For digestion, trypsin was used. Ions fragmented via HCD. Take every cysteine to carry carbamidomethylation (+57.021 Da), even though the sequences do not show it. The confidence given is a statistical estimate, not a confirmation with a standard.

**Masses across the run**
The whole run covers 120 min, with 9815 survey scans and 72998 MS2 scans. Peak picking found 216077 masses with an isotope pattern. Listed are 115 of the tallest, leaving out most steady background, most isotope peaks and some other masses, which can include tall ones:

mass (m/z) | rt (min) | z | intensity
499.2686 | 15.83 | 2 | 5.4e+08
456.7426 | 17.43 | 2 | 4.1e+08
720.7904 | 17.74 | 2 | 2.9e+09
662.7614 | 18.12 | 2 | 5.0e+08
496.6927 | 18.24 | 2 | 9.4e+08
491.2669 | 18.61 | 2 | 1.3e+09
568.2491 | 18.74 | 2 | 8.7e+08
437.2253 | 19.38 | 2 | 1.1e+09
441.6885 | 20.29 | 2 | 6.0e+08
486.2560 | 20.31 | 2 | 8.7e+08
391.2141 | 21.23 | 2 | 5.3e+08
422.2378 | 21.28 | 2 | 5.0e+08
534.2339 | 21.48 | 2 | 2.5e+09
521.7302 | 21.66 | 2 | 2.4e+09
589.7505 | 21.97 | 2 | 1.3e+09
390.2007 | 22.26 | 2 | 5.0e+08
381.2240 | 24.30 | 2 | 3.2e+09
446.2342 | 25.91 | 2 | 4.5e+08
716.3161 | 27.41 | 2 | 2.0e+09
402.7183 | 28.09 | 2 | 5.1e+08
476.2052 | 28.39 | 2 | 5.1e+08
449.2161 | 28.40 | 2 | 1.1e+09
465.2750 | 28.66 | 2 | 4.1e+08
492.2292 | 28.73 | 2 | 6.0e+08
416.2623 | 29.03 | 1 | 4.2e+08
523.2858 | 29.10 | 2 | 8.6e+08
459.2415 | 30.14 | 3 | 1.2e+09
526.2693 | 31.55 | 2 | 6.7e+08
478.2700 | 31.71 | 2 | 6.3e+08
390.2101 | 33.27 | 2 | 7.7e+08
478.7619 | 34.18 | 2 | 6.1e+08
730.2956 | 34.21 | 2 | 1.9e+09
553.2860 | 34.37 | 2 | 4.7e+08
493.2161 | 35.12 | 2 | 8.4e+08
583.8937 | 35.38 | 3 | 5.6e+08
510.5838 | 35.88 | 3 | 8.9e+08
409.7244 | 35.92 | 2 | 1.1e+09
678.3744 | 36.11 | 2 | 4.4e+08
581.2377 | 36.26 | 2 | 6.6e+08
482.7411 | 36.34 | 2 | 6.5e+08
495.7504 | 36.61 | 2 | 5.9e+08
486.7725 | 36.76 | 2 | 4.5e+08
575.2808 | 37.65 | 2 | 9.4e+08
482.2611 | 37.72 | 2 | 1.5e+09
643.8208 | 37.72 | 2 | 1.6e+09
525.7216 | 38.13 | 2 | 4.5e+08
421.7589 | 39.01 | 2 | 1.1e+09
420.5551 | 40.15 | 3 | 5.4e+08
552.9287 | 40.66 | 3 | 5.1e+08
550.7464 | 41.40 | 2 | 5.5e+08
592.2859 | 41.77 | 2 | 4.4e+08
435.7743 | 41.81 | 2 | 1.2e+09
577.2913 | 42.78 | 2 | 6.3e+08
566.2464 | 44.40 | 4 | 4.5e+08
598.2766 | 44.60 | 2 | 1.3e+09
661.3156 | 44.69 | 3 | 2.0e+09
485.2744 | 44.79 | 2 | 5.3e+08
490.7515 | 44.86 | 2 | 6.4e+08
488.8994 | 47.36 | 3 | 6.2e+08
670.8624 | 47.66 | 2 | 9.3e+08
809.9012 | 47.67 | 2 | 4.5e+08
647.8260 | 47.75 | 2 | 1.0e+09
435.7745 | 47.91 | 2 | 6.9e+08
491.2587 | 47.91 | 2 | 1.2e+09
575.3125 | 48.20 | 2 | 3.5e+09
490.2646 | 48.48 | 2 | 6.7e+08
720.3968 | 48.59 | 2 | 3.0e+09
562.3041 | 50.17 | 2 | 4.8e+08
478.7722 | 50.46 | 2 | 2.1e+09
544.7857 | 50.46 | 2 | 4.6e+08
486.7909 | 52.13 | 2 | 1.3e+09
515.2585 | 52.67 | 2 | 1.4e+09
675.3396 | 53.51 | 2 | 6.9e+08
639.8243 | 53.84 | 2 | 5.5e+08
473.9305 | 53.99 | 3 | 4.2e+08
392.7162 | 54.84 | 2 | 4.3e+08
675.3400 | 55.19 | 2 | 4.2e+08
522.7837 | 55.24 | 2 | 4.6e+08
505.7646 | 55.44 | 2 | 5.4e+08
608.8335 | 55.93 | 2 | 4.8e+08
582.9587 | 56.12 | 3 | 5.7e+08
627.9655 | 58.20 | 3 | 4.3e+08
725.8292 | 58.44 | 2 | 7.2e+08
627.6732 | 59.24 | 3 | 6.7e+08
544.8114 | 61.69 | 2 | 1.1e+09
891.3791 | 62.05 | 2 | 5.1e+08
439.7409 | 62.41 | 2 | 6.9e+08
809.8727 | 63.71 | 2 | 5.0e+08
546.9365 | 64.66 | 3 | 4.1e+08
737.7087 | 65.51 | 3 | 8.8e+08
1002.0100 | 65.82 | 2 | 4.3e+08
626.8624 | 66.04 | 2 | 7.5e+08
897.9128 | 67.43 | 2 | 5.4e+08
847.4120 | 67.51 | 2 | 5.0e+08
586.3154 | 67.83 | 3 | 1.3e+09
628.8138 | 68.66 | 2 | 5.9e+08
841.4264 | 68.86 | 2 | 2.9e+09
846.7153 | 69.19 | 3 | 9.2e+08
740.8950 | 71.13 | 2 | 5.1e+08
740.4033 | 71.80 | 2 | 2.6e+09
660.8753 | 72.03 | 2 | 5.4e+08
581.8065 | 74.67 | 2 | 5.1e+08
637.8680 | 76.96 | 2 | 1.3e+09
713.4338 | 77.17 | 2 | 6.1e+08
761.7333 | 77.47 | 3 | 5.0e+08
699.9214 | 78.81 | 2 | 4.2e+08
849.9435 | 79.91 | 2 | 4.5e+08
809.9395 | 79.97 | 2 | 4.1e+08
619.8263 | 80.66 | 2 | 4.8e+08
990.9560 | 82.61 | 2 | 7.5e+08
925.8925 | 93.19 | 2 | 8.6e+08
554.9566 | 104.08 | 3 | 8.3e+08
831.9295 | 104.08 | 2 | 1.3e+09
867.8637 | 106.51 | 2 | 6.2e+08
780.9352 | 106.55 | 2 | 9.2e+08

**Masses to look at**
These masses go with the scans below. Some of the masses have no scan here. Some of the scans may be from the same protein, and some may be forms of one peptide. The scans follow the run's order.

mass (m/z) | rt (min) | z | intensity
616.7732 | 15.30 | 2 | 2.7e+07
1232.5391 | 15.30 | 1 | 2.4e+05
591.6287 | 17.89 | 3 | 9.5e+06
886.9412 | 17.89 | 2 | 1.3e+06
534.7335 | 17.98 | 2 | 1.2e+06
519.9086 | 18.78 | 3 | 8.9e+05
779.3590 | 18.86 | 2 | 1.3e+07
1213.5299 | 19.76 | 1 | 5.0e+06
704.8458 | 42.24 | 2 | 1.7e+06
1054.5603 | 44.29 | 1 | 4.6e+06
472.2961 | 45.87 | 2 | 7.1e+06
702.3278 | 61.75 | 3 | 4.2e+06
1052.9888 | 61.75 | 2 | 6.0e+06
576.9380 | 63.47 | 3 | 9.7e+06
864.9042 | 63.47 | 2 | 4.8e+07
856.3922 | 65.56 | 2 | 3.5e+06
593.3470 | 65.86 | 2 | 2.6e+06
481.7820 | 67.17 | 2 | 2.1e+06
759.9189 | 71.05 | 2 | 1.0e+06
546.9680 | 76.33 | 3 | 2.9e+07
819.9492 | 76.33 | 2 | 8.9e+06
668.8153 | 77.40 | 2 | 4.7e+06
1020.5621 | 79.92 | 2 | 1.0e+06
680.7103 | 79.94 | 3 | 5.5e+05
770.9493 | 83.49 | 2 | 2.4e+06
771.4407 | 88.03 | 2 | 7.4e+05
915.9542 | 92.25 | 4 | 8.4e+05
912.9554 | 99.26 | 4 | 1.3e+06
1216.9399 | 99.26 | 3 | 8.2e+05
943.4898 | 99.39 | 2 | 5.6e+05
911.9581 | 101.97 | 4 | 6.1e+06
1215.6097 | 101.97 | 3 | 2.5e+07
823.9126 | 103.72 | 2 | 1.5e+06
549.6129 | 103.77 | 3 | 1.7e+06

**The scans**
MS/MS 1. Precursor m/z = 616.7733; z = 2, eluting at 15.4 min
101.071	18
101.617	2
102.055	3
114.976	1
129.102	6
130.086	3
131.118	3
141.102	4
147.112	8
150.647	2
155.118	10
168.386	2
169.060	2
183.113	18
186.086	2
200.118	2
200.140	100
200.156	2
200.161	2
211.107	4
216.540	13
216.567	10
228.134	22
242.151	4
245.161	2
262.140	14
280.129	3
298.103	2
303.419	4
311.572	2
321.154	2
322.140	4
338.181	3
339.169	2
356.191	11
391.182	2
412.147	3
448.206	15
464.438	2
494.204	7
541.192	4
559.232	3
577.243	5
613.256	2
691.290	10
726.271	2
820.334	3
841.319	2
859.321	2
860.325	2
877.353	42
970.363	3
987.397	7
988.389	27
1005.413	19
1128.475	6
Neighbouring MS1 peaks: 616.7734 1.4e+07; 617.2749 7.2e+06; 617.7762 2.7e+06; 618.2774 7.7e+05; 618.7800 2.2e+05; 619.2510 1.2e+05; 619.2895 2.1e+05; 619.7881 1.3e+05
Marked peaks:
immonium Q: 101.071
immonium E: 102.055
y1-H2O: 129.102
y1-NH3: 130.086
y1: 147.112
internal QG: 186.086
a2: 200.140
b2-NH3: 211.107
b2: 228.134
internal LQ: 242.151
y2: 262.140
b3-H2O: 338.181
b3-NH3: 339.169
b3: 356.191
y3: 391.182
y4: 448.206
y9-H2O++: 494.204
y5-H2O: 559.232
y5: 577.243
y6: 691.290
y7: 820.334
y8-NH3: 860.325
y8: 877.353
y9-H2O: 987.397
y9-NH3: 988.389
y9: 1005.413
Peptide call: NLQGENEGEDK, 0.99

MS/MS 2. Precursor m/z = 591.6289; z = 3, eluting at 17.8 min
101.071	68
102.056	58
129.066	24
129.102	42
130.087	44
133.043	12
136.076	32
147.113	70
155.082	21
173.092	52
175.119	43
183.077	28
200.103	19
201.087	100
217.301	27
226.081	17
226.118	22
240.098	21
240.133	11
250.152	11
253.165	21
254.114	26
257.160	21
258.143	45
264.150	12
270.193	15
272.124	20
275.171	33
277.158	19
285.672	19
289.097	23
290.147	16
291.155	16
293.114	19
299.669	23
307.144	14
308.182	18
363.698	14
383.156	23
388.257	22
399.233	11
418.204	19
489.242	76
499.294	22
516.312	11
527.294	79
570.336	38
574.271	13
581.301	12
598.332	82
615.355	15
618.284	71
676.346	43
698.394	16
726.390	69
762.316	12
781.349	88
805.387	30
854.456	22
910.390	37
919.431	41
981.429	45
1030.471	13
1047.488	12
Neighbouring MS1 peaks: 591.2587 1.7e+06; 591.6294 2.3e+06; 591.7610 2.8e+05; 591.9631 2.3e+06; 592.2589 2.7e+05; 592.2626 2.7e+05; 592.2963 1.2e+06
Marked peaks:
immonium Q: 101.071
immonium E: 102.056
y1-H2O: 129.102
y1-NH3: 130.087
immonium C(cam): 133.043
y1: 147.113
b2-NH3: 253.165
y2-H2O: 257.160
y2-NH3: 258.143
b4++: 264.150
b2: 270.193
y2: 275.171
b5-NH3++: 291.155
b5++: 299.669
b6++: 363.698
y3: 388.257
b3: 399.233
y4: 516.312
b4: 527.294
a5: 570.336
b5-NH3: 581.301
b5: 598.332
y5: 676.346
a6: 698.394
b6: 726.390
y6: 805.387
b7: 854.456
y7: 919.431
y8-NH3: 1030.471
y8: 1047.488
Peptide call: LREQAQQNECQIQK, 0.99

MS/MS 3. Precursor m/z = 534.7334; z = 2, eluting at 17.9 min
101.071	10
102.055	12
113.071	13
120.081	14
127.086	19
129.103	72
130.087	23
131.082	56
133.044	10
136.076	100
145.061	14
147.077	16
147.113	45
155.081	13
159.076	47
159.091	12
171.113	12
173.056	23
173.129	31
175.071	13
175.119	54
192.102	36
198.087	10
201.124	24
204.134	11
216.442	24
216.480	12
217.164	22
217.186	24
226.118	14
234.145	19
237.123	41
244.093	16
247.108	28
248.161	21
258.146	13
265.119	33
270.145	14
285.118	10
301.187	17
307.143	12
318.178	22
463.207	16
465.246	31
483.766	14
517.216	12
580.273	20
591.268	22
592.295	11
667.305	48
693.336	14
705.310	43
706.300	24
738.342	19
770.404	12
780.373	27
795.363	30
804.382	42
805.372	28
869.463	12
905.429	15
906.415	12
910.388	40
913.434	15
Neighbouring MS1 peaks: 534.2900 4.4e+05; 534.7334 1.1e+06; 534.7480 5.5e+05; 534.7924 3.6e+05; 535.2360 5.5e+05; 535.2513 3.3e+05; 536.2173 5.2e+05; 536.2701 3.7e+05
Marked peaks:
immonium F: 120.081
y1-H2O: 129.103
y1-NH3: 130.087
a2: 131.082
y1: 147.113
b2: 159.076
internal N[Deamidated]GA: 244.093
y3: 318.178
y4: 465.246
y5: 580.273
y6: 667.305
y7: 738.342
y8: 795.363
y9: 910.388
Peptide call: ASN[Deamidated]GASDFGNK, 0.99

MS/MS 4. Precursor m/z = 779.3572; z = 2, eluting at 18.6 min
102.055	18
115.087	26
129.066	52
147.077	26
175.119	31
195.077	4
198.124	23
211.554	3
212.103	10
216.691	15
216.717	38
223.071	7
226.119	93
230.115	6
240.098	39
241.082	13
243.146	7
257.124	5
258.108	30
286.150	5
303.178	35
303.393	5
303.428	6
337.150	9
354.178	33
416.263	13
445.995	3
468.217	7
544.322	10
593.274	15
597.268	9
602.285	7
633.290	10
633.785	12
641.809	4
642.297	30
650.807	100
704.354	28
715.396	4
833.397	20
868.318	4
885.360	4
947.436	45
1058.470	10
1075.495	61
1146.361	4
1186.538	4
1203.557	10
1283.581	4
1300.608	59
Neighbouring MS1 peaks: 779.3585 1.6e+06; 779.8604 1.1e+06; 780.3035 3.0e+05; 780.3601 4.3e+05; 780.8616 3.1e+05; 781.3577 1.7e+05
Marked peaks:
a1: 102.055
y1: 175.119
internal QP-CO: 198.124
internal QP: 226.119
a2: 230.115
b2-H2O: 240.098
b2-NH3: 241.082
internal QQ: 257.124
b2: 258.108
y2-NH3: 286.150
y2: 303.178
b3-H2O: 337.150
internal QPQ: 354.178
y3: 416.263
y4: 544.322
b5-H2O: 593.274
internal PQQNE: 597.268
y9++: 602.285
y10-H2O++: 641.809
y10-NH3++: 642.297
y10++: 650.807
y5: 704.354
y6: 833.397
y7: 947.436
y8-NH3: 1058.470
y8: 1075.495
y9-NH3: 1186.538
y9: 1203.557
y10-NH3: 1283.581
y10: 1300.608
Peptide call: EQPQQNECQIQR, 0.99

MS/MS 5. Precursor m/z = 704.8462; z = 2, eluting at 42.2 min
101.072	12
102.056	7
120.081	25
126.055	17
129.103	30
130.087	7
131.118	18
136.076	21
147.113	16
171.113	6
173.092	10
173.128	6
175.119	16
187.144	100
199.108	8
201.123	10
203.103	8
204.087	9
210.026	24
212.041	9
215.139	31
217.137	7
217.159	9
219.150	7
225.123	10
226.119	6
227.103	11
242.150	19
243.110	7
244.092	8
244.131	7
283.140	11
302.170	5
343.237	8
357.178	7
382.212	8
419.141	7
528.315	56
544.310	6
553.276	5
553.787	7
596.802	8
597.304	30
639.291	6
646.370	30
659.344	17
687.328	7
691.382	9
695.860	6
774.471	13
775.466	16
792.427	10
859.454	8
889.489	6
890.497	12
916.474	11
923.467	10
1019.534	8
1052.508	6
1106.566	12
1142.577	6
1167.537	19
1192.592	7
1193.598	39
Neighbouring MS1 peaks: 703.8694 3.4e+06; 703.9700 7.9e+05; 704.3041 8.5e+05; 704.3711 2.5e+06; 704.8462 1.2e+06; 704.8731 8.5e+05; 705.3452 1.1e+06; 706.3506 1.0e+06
Marked peaks:
immonium Q: 101.072
immonium E: 102.056
y1-H2O: 129.103
y1-NH3: 130.087
immonium Y: 136.076
y1: 147.113
b2-NH3: 225.123
b2: 242.150
internal PGQ: 283.140
b3: 357.178
internal PGQV: 382.212
y5: 528.315
y11-H2O++: 639.291
y6: 691.382
y7: 792.427
y8: 923.467
y9: 1052.508
y10: 1167.537
Peptide call: IQDEMTYPGQVK, 0.99
Probably co-isolated: TISSEDKPFNLR/2 at m/z 703.87, with y1 175.119, b2 215.139, b3 302.170, y5 646.370, y7 889.489, y10 1192.592

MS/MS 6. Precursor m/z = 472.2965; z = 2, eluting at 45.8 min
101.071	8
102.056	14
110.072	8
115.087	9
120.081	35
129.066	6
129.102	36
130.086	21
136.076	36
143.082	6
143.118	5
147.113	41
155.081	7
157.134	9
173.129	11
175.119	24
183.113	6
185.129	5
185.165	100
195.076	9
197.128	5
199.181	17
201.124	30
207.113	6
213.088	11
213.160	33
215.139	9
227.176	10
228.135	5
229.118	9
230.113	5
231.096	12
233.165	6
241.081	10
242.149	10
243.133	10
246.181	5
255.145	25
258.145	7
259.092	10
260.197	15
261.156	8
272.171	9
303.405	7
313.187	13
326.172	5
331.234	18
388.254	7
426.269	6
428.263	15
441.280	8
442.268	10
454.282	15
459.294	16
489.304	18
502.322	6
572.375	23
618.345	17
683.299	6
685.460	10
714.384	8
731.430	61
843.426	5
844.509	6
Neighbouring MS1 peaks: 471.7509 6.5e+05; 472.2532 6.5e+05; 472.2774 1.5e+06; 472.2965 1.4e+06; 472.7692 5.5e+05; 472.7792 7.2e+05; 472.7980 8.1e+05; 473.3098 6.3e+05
Marked peaks:
immonium E: 102.056
y1-H2O: 129.102
y1-NH3: 130.086
y1: 147.113
a2: 185.165
b2: 213.160
internal TGA: 230.113
internal GAL: 242.149
y2: 260.197
y3: 331.234
y4: 388.254
y5: 489.304
y6: 618.345
y7: 731.430
y8: 844.509
Peptide call: VILETGALK, 0.99

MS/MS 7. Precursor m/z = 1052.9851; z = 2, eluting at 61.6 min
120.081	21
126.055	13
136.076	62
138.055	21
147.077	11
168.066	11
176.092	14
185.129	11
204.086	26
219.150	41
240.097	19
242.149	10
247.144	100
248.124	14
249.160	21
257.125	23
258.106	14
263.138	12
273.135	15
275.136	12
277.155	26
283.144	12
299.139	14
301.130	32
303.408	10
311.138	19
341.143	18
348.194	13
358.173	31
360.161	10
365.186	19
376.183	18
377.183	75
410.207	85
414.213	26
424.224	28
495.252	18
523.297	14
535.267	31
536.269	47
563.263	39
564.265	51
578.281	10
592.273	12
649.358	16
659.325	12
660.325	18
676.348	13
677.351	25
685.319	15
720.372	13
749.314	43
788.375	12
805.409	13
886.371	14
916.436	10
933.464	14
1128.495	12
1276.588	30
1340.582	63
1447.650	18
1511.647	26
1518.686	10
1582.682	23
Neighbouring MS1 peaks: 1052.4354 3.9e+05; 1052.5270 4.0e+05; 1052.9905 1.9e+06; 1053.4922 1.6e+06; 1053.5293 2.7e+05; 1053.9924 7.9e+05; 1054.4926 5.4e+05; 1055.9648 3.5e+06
Marked peaks:
immonium F: 120.081
immonium Y: 136.076
y1: 147.077
a2: 219.150
internal LAG: 242.149
b2: 247.144
y2-H2O: 257.125
y2-NH3: 258.106
y2: 275.136
internal YLA: 348.194
y3-CH4SO: 358.173
b3: 410.207
internal FYL: 424.224
b4: 523.297
internal PDIEH: 592.273
y6-CH4SO: 685.319
y6: 749.314
y7: 886.371
y9: 1128.495
y11-CH4SO: 1276.588
y11: 1340.582
y13-CH4SO: 1447.650
y13: 1511.647
y14-CH4SO: 1518.686
y14: 1582.682
Peptide call: VFYLAGNPDIEHPETM[Oxidation]QQ, 0.95

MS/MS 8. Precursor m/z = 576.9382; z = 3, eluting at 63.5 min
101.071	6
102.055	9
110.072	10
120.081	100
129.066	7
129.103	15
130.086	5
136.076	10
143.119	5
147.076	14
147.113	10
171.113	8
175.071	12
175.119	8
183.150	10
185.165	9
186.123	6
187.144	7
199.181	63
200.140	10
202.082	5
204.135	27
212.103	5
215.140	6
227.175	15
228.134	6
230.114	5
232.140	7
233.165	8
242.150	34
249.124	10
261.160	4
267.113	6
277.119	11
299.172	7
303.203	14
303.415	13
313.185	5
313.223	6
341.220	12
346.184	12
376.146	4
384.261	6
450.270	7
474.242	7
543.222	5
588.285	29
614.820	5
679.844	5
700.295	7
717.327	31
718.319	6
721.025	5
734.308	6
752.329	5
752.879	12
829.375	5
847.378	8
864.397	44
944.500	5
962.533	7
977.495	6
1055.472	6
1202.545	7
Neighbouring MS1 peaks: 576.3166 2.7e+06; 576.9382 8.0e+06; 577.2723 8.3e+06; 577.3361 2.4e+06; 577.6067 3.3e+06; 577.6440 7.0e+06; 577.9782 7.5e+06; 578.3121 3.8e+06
Marked peaks:
immonium Q: 101.071
immonium E: 102.055
immonium F: 120.081
a2: 147.076
b2: 175.071
y1: 175.119
y2: 232.140
y3: 346.184
b4: 376.146
y4: 474.242
y5: 588.285
y6-NH3: 700.295
y6: 717.327
b7-H2O: 734.308
b7: 752.329
y7: 864.397
Peptide call: SSNSFQTLFENQNGR, 0.99

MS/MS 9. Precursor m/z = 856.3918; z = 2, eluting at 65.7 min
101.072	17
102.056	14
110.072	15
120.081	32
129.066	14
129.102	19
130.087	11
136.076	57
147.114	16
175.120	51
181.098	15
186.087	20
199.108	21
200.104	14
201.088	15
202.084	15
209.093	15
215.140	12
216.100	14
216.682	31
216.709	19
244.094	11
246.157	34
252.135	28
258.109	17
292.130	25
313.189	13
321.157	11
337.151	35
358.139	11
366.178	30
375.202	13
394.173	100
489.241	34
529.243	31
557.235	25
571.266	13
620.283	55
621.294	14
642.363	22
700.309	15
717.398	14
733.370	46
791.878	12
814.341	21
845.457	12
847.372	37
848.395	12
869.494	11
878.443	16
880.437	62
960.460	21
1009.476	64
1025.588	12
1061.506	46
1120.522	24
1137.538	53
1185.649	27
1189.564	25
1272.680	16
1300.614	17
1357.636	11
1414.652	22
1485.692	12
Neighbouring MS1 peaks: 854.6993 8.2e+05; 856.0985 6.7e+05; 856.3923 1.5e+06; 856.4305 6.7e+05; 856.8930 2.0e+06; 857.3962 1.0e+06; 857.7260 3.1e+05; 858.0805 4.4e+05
Marked peaks: -
Peptide call: no peptide assigned

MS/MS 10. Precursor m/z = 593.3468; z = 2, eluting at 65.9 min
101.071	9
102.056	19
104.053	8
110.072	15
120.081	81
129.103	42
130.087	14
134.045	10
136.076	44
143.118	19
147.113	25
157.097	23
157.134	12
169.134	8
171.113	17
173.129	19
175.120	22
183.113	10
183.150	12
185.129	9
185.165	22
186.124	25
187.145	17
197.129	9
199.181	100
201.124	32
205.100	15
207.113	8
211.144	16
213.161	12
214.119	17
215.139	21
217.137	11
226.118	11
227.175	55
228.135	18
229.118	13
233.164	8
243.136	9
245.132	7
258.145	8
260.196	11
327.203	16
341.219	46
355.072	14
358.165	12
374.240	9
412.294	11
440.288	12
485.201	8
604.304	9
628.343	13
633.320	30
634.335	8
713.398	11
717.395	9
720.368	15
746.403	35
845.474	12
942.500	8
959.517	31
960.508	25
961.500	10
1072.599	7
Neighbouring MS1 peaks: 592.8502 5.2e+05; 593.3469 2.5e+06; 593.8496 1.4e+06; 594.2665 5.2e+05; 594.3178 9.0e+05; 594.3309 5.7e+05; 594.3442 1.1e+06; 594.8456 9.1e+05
Marked peaks:
a2: 199.181
b2: 227.175
internal LGS: 258.145
y2: 260.196
internal LNV: 327.203
b3: 341.219
y3: 374.240
a4: 412.294
b4: 440.288
y6: 633.320
y7: 746.403
y8: 845.474
y9: 959.517
y10: 1072.599
Peptide call: ILNVLGSDNKL, 0.99

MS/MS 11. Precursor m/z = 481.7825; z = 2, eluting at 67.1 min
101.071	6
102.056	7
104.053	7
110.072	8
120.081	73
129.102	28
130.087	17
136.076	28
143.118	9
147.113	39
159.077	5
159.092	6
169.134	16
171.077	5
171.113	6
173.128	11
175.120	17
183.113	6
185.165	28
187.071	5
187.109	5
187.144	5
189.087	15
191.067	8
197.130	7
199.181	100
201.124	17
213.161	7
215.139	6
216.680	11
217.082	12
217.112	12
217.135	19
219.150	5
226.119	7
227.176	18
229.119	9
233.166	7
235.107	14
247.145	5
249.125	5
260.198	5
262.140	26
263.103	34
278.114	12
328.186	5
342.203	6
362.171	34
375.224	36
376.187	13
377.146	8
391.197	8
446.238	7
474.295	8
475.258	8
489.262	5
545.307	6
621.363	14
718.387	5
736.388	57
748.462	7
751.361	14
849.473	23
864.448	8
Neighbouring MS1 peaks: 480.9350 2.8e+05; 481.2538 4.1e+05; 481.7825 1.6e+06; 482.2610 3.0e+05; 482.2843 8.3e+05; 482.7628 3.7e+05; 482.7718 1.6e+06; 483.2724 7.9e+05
Marked peaks:
immonium F: 120.081
y1-H2O: 129.102
y1-NH3: 130.087
y1: 147.113
a2: 199.181
b2: 227.176
y2: 260.198
internal DVL: 328.186
b3: 342.203
internal FDV: 362.171
internal IDF: 376.187
y4: 474.295
internal FDVL: 475.258
y5: 621.363
y6: 736.388
y7: 849.473
Peptide call: LIDFDVLK, 0.95

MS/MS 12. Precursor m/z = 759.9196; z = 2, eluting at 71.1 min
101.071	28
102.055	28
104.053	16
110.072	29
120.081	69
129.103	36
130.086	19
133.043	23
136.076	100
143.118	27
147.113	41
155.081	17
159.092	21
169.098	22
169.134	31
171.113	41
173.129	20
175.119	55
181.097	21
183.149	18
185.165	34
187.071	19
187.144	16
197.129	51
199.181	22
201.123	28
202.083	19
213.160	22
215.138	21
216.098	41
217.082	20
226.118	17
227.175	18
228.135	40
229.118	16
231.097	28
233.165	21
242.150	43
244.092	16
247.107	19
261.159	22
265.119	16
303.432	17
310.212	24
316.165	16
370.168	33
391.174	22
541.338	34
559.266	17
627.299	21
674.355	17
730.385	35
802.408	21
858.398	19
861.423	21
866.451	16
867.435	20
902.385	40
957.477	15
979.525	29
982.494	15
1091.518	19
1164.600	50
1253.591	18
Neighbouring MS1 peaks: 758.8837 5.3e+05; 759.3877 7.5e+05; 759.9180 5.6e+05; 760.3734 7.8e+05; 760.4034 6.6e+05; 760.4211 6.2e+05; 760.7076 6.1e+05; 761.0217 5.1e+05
Marked peaks:
a2: 101.071
immonium E: 102.055
immonium Y: 136.076
y1: 175.119
b3: 242.150
y9: 979.525
y12: 1164.600
Peptide call: AGIIGGAGYTAGELIR, 0.90

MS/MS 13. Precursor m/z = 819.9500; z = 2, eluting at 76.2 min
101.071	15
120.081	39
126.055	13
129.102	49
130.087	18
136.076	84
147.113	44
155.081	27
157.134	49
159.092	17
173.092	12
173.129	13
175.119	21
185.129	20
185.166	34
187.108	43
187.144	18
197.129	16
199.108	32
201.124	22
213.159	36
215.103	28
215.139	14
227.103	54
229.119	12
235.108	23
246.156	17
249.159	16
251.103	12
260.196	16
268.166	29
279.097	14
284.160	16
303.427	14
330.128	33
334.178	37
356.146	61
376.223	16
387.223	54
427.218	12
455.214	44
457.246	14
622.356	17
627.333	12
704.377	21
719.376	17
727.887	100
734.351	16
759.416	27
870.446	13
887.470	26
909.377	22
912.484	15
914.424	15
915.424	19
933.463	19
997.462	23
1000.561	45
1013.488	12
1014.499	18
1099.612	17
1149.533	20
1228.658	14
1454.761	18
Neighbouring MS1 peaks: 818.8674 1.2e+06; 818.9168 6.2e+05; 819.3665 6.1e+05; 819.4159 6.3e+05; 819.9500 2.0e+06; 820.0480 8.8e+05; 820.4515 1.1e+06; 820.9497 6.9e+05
Marked peaks:
immonium Q: 101.071
immonium F: 120.081
y1-H2O: 129.102
y1-NH3: 130.087
y1: 147.113
a2: 157.134
b2: 185.129
y2: 260.196
internal PEE: 356.146
internal PEEV: 455.214
y5: 622.356
y12-NH3++: 719.376
y12++: 727.887
y6: 759.416
y7-NH3: 870.446
y7: 887.470
y8: 1000.561
y9: 1099.612
y10: 1228.658
y12: 1454.761
Peptide call: ALPEEVIQHTFNLK, 0.99

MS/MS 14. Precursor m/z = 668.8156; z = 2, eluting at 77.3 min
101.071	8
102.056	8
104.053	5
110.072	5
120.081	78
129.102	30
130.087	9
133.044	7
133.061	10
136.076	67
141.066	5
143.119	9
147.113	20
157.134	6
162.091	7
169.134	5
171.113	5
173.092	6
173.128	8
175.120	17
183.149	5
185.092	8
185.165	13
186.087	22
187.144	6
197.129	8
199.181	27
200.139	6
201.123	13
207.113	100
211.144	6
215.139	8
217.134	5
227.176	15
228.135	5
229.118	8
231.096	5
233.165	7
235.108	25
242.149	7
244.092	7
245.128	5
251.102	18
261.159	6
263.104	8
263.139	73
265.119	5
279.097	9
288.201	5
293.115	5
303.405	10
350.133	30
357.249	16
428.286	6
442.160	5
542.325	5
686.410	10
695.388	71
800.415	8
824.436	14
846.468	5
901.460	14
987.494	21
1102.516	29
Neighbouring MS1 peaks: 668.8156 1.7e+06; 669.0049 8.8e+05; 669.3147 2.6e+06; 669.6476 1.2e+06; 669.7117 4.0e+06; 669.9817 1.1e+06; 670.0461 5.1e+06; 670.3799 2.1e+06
Marked peaks:
immonium E: 102.056
immonium F: 120.081
immonium Y: 136.076
y1: 175.120
a2: 207.113
internal PF-CO: 217.134
b2: 235.108
internal PF: 245.128
internal DY-CO: 251.102
internal FD: 263.104
internal YE-CO: 265.119
internal DY: 279.097
y2: 288.201
internal YE: 293.115
b3: 350.133
y5: 695.388
y6: 824.436
y7: 987.494
y8: 1102.516
Peptide call: SFDYEPFYLR, 0.99

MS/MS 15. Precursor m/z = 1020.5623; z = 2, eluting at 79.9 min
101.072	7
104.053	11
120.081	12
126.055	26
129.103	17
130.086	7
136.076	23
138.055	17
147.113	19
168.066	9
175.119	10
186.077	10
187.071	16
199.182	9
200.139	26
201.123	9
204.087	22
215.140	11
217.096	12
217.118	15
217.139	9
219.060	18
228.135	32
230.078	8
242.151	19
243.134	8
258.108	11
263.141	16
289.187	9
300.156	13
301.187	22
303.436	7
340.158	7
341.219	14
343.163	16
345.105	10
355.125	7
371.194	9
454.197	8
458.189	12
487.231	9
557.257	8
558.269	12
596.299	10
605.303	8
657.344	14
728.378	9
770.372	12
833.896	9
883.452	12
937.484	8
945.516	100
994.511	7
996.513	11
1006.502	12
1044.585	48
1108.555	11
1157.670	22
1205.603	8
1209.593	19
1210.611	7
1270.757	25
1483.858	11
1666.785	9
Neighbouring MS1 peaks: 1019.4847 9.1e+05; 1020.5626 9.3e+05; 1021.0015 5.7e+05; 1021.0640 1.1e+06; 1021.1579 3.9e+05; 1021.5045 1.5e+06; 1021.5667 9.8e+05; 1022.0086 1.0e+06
Marked peaks:
immonium Q: 101.072
immonium F: 120.081
y1-H2O: 129.103
y1-NH3: 130.086
y1: 147.113
b2: 187.071
y2-H2O: 200.139
y2-NH3: 201.123
internal AVA: 242.151
y3: 289.187
b3: 300.156
internal EGGV: 343.163
internal ELQ: 371.194
internal PQNF: 487.231
b5: 557.257
internal PQNFA: 558.269
b8: 770.372
b9: 883.452
y9: 945.516
y10: 1044.585
y11: 1157.670
y12: 1270.757
y15: 1483.858
Peptide call: GELQEGGVLIVPQNFAVAAK, 0.90

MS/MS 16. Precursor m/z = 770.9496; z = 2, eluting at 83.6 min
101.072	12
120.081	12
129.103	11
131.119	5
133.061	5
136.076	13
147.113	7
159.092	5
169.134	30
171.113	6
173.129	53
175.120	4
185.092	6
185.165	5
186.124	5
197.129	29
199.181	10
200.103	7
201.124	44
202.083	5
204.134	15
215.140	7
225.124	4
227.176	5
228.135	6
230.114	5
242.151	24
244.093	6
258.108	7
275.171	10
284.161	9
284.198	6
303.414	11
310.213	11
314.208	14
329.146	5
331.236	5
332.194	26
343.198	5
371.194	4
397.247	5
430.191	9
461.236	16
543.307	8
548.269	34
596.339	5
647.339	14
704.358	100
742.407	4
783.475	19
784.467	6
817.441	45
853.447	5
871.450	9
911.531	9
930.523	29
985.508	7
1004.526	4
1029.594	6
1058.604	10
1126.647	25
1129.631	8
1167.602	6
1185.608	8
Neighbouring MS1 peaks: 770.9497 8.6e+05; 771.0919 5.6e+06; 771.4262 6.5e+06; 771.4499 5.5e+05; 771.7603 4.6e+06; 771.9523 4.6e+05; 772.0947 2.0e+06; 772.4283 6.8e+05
Marked peaks:
immonium Q: 101.072
immonium F: 120.081
b2: 171.113
y1: 175.120
b3: 284.198
y7: 783.475
y8: 911.531
y9: 1058.604
y10: 1129.631
Peptide call: LGIQAFQPILVEGR, 0.90

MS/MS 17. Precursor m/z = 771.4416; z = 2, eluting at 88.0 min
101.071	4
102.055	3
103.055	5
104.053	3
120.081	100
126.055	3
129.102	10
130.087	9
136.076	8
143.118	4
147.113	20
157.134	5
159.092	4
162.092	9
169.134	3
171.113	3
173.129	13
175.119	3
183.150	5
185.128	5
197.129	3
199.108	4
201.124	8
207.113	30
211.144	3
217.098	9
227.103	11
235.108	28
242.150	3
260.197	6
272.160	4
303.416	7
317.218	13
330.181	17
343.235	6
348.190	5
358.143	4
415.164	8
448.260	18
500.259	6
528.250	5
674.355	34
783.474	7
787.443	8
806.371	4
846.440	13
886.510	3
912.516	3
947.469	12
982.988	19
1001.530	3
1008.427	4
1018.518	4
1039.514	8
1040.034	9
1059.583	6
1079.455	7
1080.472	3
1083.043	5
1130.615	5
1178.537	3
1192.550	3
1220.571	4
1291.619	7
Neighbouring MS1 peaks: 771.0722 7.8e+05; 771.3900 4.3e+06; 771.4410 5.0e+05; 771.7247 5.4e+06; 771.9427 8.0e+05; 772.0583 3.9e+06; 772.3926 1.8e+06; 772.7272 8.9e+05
Relative to scan 16, the neutral mass is about 0.98 Da heavier. Shared peaks include that scan's b2, y1 and y7. Shifted by that mass: that scan's y8 to 912.516, y9 to 1059.583, y10 to 1130.615.
Marked peaks:
immonium Q: 101.071
immonium E: 102.055
immonium F: 120.081
a2: 143.118
b2: 171.113
y1: 175.119
y7: 783.474
y8: 912.516
y9: 1059.583
y10: 1130.615
Peptide call: LGIQAFQ[Deamidated]PILVEGR, 0.65 / TLPLARSSARAAEAK, 0.10
Another sequence also explains some of the peaks.

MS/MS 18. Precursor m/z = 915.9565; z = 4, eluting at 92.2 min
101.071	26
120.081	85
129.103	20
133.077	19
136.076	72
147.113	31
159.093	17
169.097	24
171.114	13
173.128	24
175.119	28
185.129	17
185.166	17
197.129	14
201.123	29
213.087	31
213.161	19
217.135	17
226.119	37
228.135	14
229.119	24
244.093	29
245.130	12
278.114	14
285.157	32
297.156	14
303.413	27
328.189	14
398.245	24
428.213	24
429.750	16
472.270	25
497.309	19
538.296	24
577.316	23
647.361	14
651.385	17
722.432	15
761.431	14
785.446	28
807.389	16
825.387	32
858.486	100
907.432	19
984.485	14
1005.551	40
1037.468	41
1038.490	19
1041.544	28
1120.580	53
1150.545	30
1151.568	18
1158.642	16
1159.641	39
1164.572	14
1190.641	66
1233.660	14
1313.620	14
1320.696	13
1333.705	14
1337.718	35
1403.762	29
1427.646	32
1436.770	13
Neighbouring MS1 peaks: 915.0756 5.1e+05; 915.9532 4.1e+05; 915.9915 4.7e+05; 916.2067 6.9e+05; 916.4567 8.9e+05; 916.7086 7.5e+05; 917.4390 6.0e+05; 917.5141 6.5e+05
Marked peaks:
immonium Q: 101.071
immonium F: 120.081
immonium Y: 136.076
immonium W: 159.093
y1: 175.119
internal NIG: 285.157
internal PQA: 297.156
y7++: 429.750
y3-H2O: 472.270
y4: 577.316
y6: 761.431
b8: 825.387
y7: 858.486
y8: 1005.551
b10: 1037.468
y9: 1120.580
b11: 1150.545
y10: 1233.660
b12: 1313.620
y11: 1320.696
b13: 1427.646
Peptide call: HNIGQTSSPDIYNPQAGSVTTATSLDFPALSW[Oxidation]LR, 0.40

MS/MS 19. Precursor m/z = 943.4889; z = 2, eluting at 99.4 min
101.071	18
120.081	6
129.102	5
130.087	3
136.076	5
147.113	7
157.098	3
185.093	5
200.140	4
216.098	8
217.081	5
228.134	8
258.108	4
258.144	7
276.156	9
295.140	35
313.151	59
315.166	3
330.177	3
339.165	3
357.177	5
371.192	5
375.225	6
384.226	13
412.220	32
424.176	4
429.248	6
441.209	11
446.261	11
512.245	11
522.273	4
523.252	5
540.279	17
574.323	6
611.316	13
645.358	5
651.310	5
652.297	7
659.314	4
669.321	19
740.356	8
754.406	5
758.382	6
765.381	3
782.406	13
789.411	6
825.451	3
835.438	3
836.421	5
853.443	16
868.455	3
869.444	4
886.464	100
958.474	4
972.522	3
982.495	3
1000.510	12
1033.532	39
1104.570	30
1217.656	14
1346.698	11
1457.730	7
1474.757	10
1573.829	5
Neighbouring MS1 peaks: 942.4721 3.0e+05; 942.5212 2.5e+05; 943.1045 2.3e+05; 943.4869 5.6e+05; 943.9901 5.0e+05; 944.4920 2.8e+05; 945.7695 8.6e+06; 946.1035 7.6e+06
Marked peaks:
immonium Q: 101.071
immonium F: 120.081
y1-H2O: 129.102
y1-NH3: 130.087
y1: 147.113
a2: 157.098
b2: 185.093
internal QV-CO: 200.140
internal SQ: 216.098
internal QV: 228.134
internal QE: 258.108
y2-H2O: 258.144
y2: 276.156
b3-H2O: 295.140
b3: 313.151
internal SQV: 315.166
internal VQE-H2O: 339.165
internal VQE: 357.177
internal QEL: 371.192
y3: 375.225
a4: 384.226
b4: 412.220
internal LAFP: 429.248
internal PGSAQ: 441.209
y4: 446.261
internal PGSAQA: 512.245
b5-H2O: 522.273
b5-NH3: 523.252
b5: 540.279
y5: 574.323
y6: 645.358
b6-H2O: 651.310
b6-NH3: 652.297
b6: 669.321
a7: 754.406
b7-NH3: 765.381
b7: 782.406
y8: 789.411
a8: 825.451
b8-H2O: 835.438
b8-NH3: 836.421
b8: 853.443
y9-H2O: 868.455
y9-NH3: 869.444
y9: 886.464
a9: 972.522
b9-H2O: 982.495
b9: 1000.510
y10: 1033.532
y11: 1104.570
y12: 1217.656
y13: 1346.698
y14-NH3: 1457.730
y14: 1474.757
y15: 1573.829
Peptide call: PSQVQELAFPGSAQAVEK, 0.99

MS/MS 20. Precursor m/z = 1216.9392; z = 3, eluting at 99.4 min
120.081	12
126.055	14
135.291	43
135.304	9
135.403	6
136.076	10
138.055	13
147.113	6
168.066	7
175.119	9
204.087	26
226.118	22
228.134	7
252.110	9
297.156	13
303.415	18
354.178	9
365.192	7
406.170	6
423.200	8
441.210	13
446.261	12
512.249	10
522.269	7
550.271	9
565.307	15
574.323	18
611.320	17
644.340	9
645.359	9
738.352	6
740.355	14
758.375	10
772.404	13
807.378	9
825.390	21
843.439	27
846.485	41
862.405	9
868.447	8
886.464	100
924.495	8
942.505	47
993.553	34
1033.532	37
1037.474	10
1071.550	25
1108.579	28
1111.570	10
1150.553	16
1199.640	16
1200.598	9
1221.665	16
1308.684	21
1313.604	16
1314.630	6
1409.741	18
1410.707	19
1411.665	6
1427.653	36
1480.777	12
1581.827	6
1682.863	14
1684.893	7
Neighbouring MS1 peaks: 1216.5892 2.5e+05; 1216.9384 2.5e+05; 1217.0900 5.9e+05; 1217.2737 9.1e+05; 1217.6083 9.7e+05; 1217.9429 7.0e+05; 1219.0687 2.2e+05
Marked peaks:
immonium F: 120.081
immonium Y: 136.076
y1: 175.119
b2: 252.110
internal PQA: 297.156
internal PQAG: 354.178
b3: 365.192
internal PQAGS: 441.210
b5: 550.271
y4: 565.307
b7: 738.352
b8-H2O: 807.378
b8: 825.390
y7: 846.485
b16++: 862.405
y8: 993.553
b10: 1037.474
y9: 1108.579
y21++: 1111.570
b11: 1150.553
y10: 1221.665
y11: 1308.684
b12: 1313.604
y12: 1409.741
b13: 1427.653
y13: 1480.777
y14: 1581.827
y15: 1682.863
Peptide call: HNIGQTSSPDIYNPQAGSVTTATSLDFPALSW[Trp->Kynurenin]LR, 0.85

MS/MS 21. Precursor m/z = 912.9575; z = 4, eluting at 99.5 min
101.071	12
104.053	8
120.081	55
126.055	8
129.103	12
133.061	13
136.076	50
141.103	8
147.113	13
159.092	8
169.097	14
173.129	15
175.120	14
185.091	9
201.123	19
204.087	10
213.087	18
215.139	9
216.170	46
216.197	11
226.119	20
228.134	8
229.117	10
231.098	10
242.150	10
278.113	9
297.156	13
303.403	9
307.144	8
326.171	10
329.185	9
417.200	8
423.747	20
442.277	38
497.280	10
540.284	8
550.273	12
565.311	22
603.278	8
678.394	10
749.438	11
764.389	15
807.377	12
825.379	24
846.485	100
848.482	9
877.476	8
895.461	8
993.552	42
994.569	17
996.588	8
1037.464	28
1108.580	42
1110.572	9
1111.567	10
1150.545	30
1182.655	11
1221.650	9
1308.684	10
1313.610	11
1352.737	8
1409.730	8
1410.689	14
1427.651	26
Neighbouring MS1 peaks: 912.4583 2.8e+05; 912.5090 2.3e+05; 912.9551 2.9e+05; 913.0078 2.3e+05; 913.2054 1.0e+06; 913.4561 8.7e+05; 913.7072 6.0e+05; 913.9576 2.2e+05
Marked peaks:
immonium Q: 101.071
immonium F: 120.081
immonium Y: 136.076
internal PA-CO: 141.103
immonium W: 159.092
internal PA: 169.097
internal VT-CO: 173.129
y1: 175.120
internal SP: 185.091
internal VT: 201.123
internal PD: 213.087
internal PQ: 226.119
internal NI: 228.134
internal DI: 229.117
internal YN: 278.113
internal PQA: 297.156
internal PDI: 326.171
internal TSLD: 417.200
y7++: 423.747
y8++: 497.280
b5: 550.273
y4: 565.311
internal PDIYN: 603.278
y5: 678.394
y6: 749.438
b8-H2O: 807.377
b8: 825.379
y7: 846.485
y8: 993.552
b10: 1037.464
y9: 1108.580
y21++: 1111.567
b11: 1150.545
y10: 1221.650
y11: 1308.684
b12: 1313.610
y12: 1409.730
b13: 1427.651
Peptide call: HNIGQTSSPDIYNPQAGSVTTATSLDFPALSW[Trp->Kynurenin]LR, 0.40

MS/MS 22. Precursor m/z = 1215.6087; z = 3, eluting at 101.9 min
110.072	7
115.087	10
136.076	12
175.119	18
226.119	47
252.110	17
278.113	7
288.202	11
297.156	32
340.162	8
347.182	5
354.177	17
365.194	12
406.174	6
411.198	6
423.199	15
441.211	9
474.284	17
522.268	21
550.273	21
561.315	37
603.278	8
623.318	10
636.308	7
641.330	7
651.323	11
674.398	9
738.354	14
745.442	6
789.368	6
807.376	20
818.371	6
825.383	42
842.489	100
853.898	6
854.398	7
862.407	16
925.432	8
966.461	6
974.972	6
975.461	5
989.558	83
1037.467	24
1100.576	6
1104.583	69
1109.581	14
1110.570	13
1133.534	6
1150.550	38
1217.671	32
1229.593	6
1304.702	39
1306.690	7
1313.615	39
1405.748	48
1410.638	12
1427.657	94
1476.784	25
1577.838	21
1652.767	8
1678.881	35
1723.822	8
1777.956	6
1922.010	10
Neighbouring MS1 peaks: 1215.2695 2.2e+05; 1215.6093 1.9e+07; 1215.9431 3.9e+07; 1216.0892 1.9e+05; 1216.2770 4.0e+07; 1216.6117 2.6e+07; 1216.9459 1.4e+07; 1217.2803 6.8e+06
Against scan 20, the neutral mass is about 3.99 Da lighter. The peaks in common include scan 20's b7, b8, b10, b11, b12, b13, b16++ and y1. Moved by the same mass: scan 20's y4 to 561.315, y7 to 842.489, y8 to 989.558, y9 to 1104.583, y10 to 1217.671.
Marked peaks:
immonium H: 110.072
immonium Y: 136.076
y1: 175.119
internal PQ: 226.119
b2: 252.110
internal YN: 278.113
y2: 288.202
internal PQA: 297.156
internal NPQ: 340.162
b3-H2O: 347.182
internal PQAG: 354.177
b3: 365.194
internal NPQA: 411.198
internal PQAGS: 441.211
y3: 474.284
b5: 550.273
y4: 561.315
internal PDIYN: 603.278
b6: 651.323
y5: 674.398
b7: 738.354
y6: 745.442
b8-H2O: 807.376
b15-NH3++: 818.371
b8: 825.383
y7: 842.489
b16-NH3++: 853.898
b16-NH3++ M+1: 854.398
b16++: 862.407
b18-H2O++: 925.432
b19-NH3++: 975.461
y8: 989.558
b10: 1037.467
y21-H2O++: 1100.576
y9: 1104.583
y21++: 1109.581
b11-NH3: 1133.534
b11: 1150.550
y10: 1217.671
y11: 1304.702
b12: 1313.615
y12: 1405.748
b13-NH3: 1410.638
b13: 1427.657
y13: 1476.784
y14: 1577.838
b15: 1652.767
y15: 1678.881
y16: 1777.956
y18: 1922.010
Peptide call: HNIGQTSSPDIYNPQAGSVTTATSLDFPALSWLR, 0.99

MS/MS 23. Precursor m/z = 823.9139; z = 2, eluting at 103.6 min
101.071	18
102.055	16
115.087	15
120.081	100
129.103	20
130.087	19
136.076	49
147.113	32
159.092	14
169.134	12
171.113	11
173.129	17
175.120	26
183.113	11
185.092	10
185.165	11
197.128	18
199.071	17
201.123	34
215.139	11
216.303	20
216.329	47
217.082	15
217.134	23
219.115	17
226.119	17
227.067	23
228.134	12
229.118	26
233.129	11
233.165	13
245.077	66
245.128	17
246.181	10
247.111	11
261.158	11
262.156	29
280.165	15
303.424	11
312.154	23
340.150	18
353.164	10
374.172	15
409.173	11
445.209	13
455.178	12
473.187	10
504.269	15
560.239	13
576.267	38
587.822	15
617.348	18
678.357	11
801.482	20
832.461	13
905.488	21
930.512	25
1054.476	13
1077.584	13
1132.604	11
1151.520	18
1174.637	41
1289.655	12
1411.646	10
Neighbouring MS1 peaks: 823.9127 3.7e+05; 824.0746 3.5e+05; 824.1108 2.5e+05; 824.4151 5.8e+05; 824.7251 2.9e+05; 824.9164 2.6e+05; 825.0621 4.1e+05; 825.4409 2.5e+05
Marked peaks:
a1: 102.055
immonium F: 120.081
y1-H2O: 129.103
y1-NH3: 130.087
y1: 147.113
a2: 217.082
b2-H2O: 227.067
b2: 245.077
y2: 246.181
b3-H2O: 340.150
internal PFE: 374.172
internal PFEA: 445.209
b4-H2O: 455.178
b4: 473.187
y4: 504.269
y10++: 587.822
y5: 617.348
y7: 801.482
y8: 930.512
y9: 1077.584
y10: 1174.637
y11: 1289.655
Peptide call: EDIDPFEAIIEEVK, 0.99

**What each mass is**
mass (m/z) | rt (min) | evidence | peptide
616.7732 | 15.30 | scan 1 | NLQGENEGEDK
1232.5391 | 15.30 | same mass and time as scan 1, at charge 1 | NLQGENEGEDK
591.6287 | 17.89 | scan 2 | LREQAQQNECQIQK
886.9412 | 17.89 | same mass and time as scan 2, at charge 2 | LREQAQQNECQIQK
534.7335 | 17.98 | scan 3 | ASN[Deamidated]GASDFGNK
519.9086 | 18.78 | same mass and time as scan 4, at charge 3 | EQPQQNECQIQR
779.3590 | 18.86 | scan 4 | EQPQQNECQIQR
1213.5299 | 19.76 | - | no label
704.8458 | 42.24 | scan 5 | IQDEMTYPGQVK
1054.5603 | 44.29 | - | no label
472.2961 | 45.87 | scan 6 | VILETGALK
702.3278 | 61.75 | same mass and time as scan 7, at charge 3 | VFYLAGNPDIEHPETM[Oxidation]QQ
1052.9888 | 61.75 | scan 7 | VFYLAGNPDIEHPETM[Oxidation]QQ
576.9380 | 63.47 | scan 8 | SSNSFQTLFENQNGR
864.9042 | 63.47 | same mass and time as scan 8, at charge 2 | SSNSFQTLFENQNGR
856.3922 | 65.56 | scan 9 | no label
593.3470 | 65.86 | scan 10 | ILNVLGSDNKL
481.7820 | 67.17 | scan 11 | LIDFDVLK
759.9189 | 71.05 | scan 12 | AGIIGGAGYTAGELIR
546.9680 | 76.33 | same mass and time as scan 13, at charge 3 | ALPEEVIQHTFNLK
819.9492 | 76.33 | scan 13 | ALPEEVIQHTFNLK
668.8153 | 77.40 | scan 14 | SFDYEPFYLR
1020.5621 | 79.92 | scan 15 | GELQEGGVLIVPQNFAVAAK
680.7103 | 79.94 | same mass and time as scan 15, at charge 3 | GELQEGGVLIVPQNFAVAAK
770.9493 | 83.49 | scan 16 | LGIQAFQPILVEGR
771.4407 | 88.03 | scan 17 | LGIQAFQ[Deamidated]PILVEGR (uncertain)
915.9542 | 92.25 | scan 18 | HNIGQTSSPDIYNPQAGSVTTATSLDFPALSW[Oxidation]LR (only a guess)
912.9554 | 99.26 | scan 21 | HNIGQTSSPDIYNPQAGSVTTATSLDFPALSW[Trp->Kynurenin]LR (only a guess)
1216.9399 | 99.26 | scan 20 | HNIGQTSSPDIYNPQAGSVTTATSLDFPALSW[Trp->Kynurenin]LR
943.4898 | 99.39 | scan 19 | PSQVQELAFPGSAQAVEK
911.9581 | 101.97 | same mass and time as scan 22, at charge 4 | HNIGQTSSPDIYNPQAGSVTTATSLDFPALSWLR
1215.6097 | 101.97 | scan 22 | HNIGQTSSPDIYNPQAGSVTTATSLDFPALSWLR
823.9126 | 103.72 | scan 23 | EDIDPFEAIIEEVK
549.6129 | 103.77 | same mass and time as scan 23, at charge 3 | EDIDPFEAIIEEVK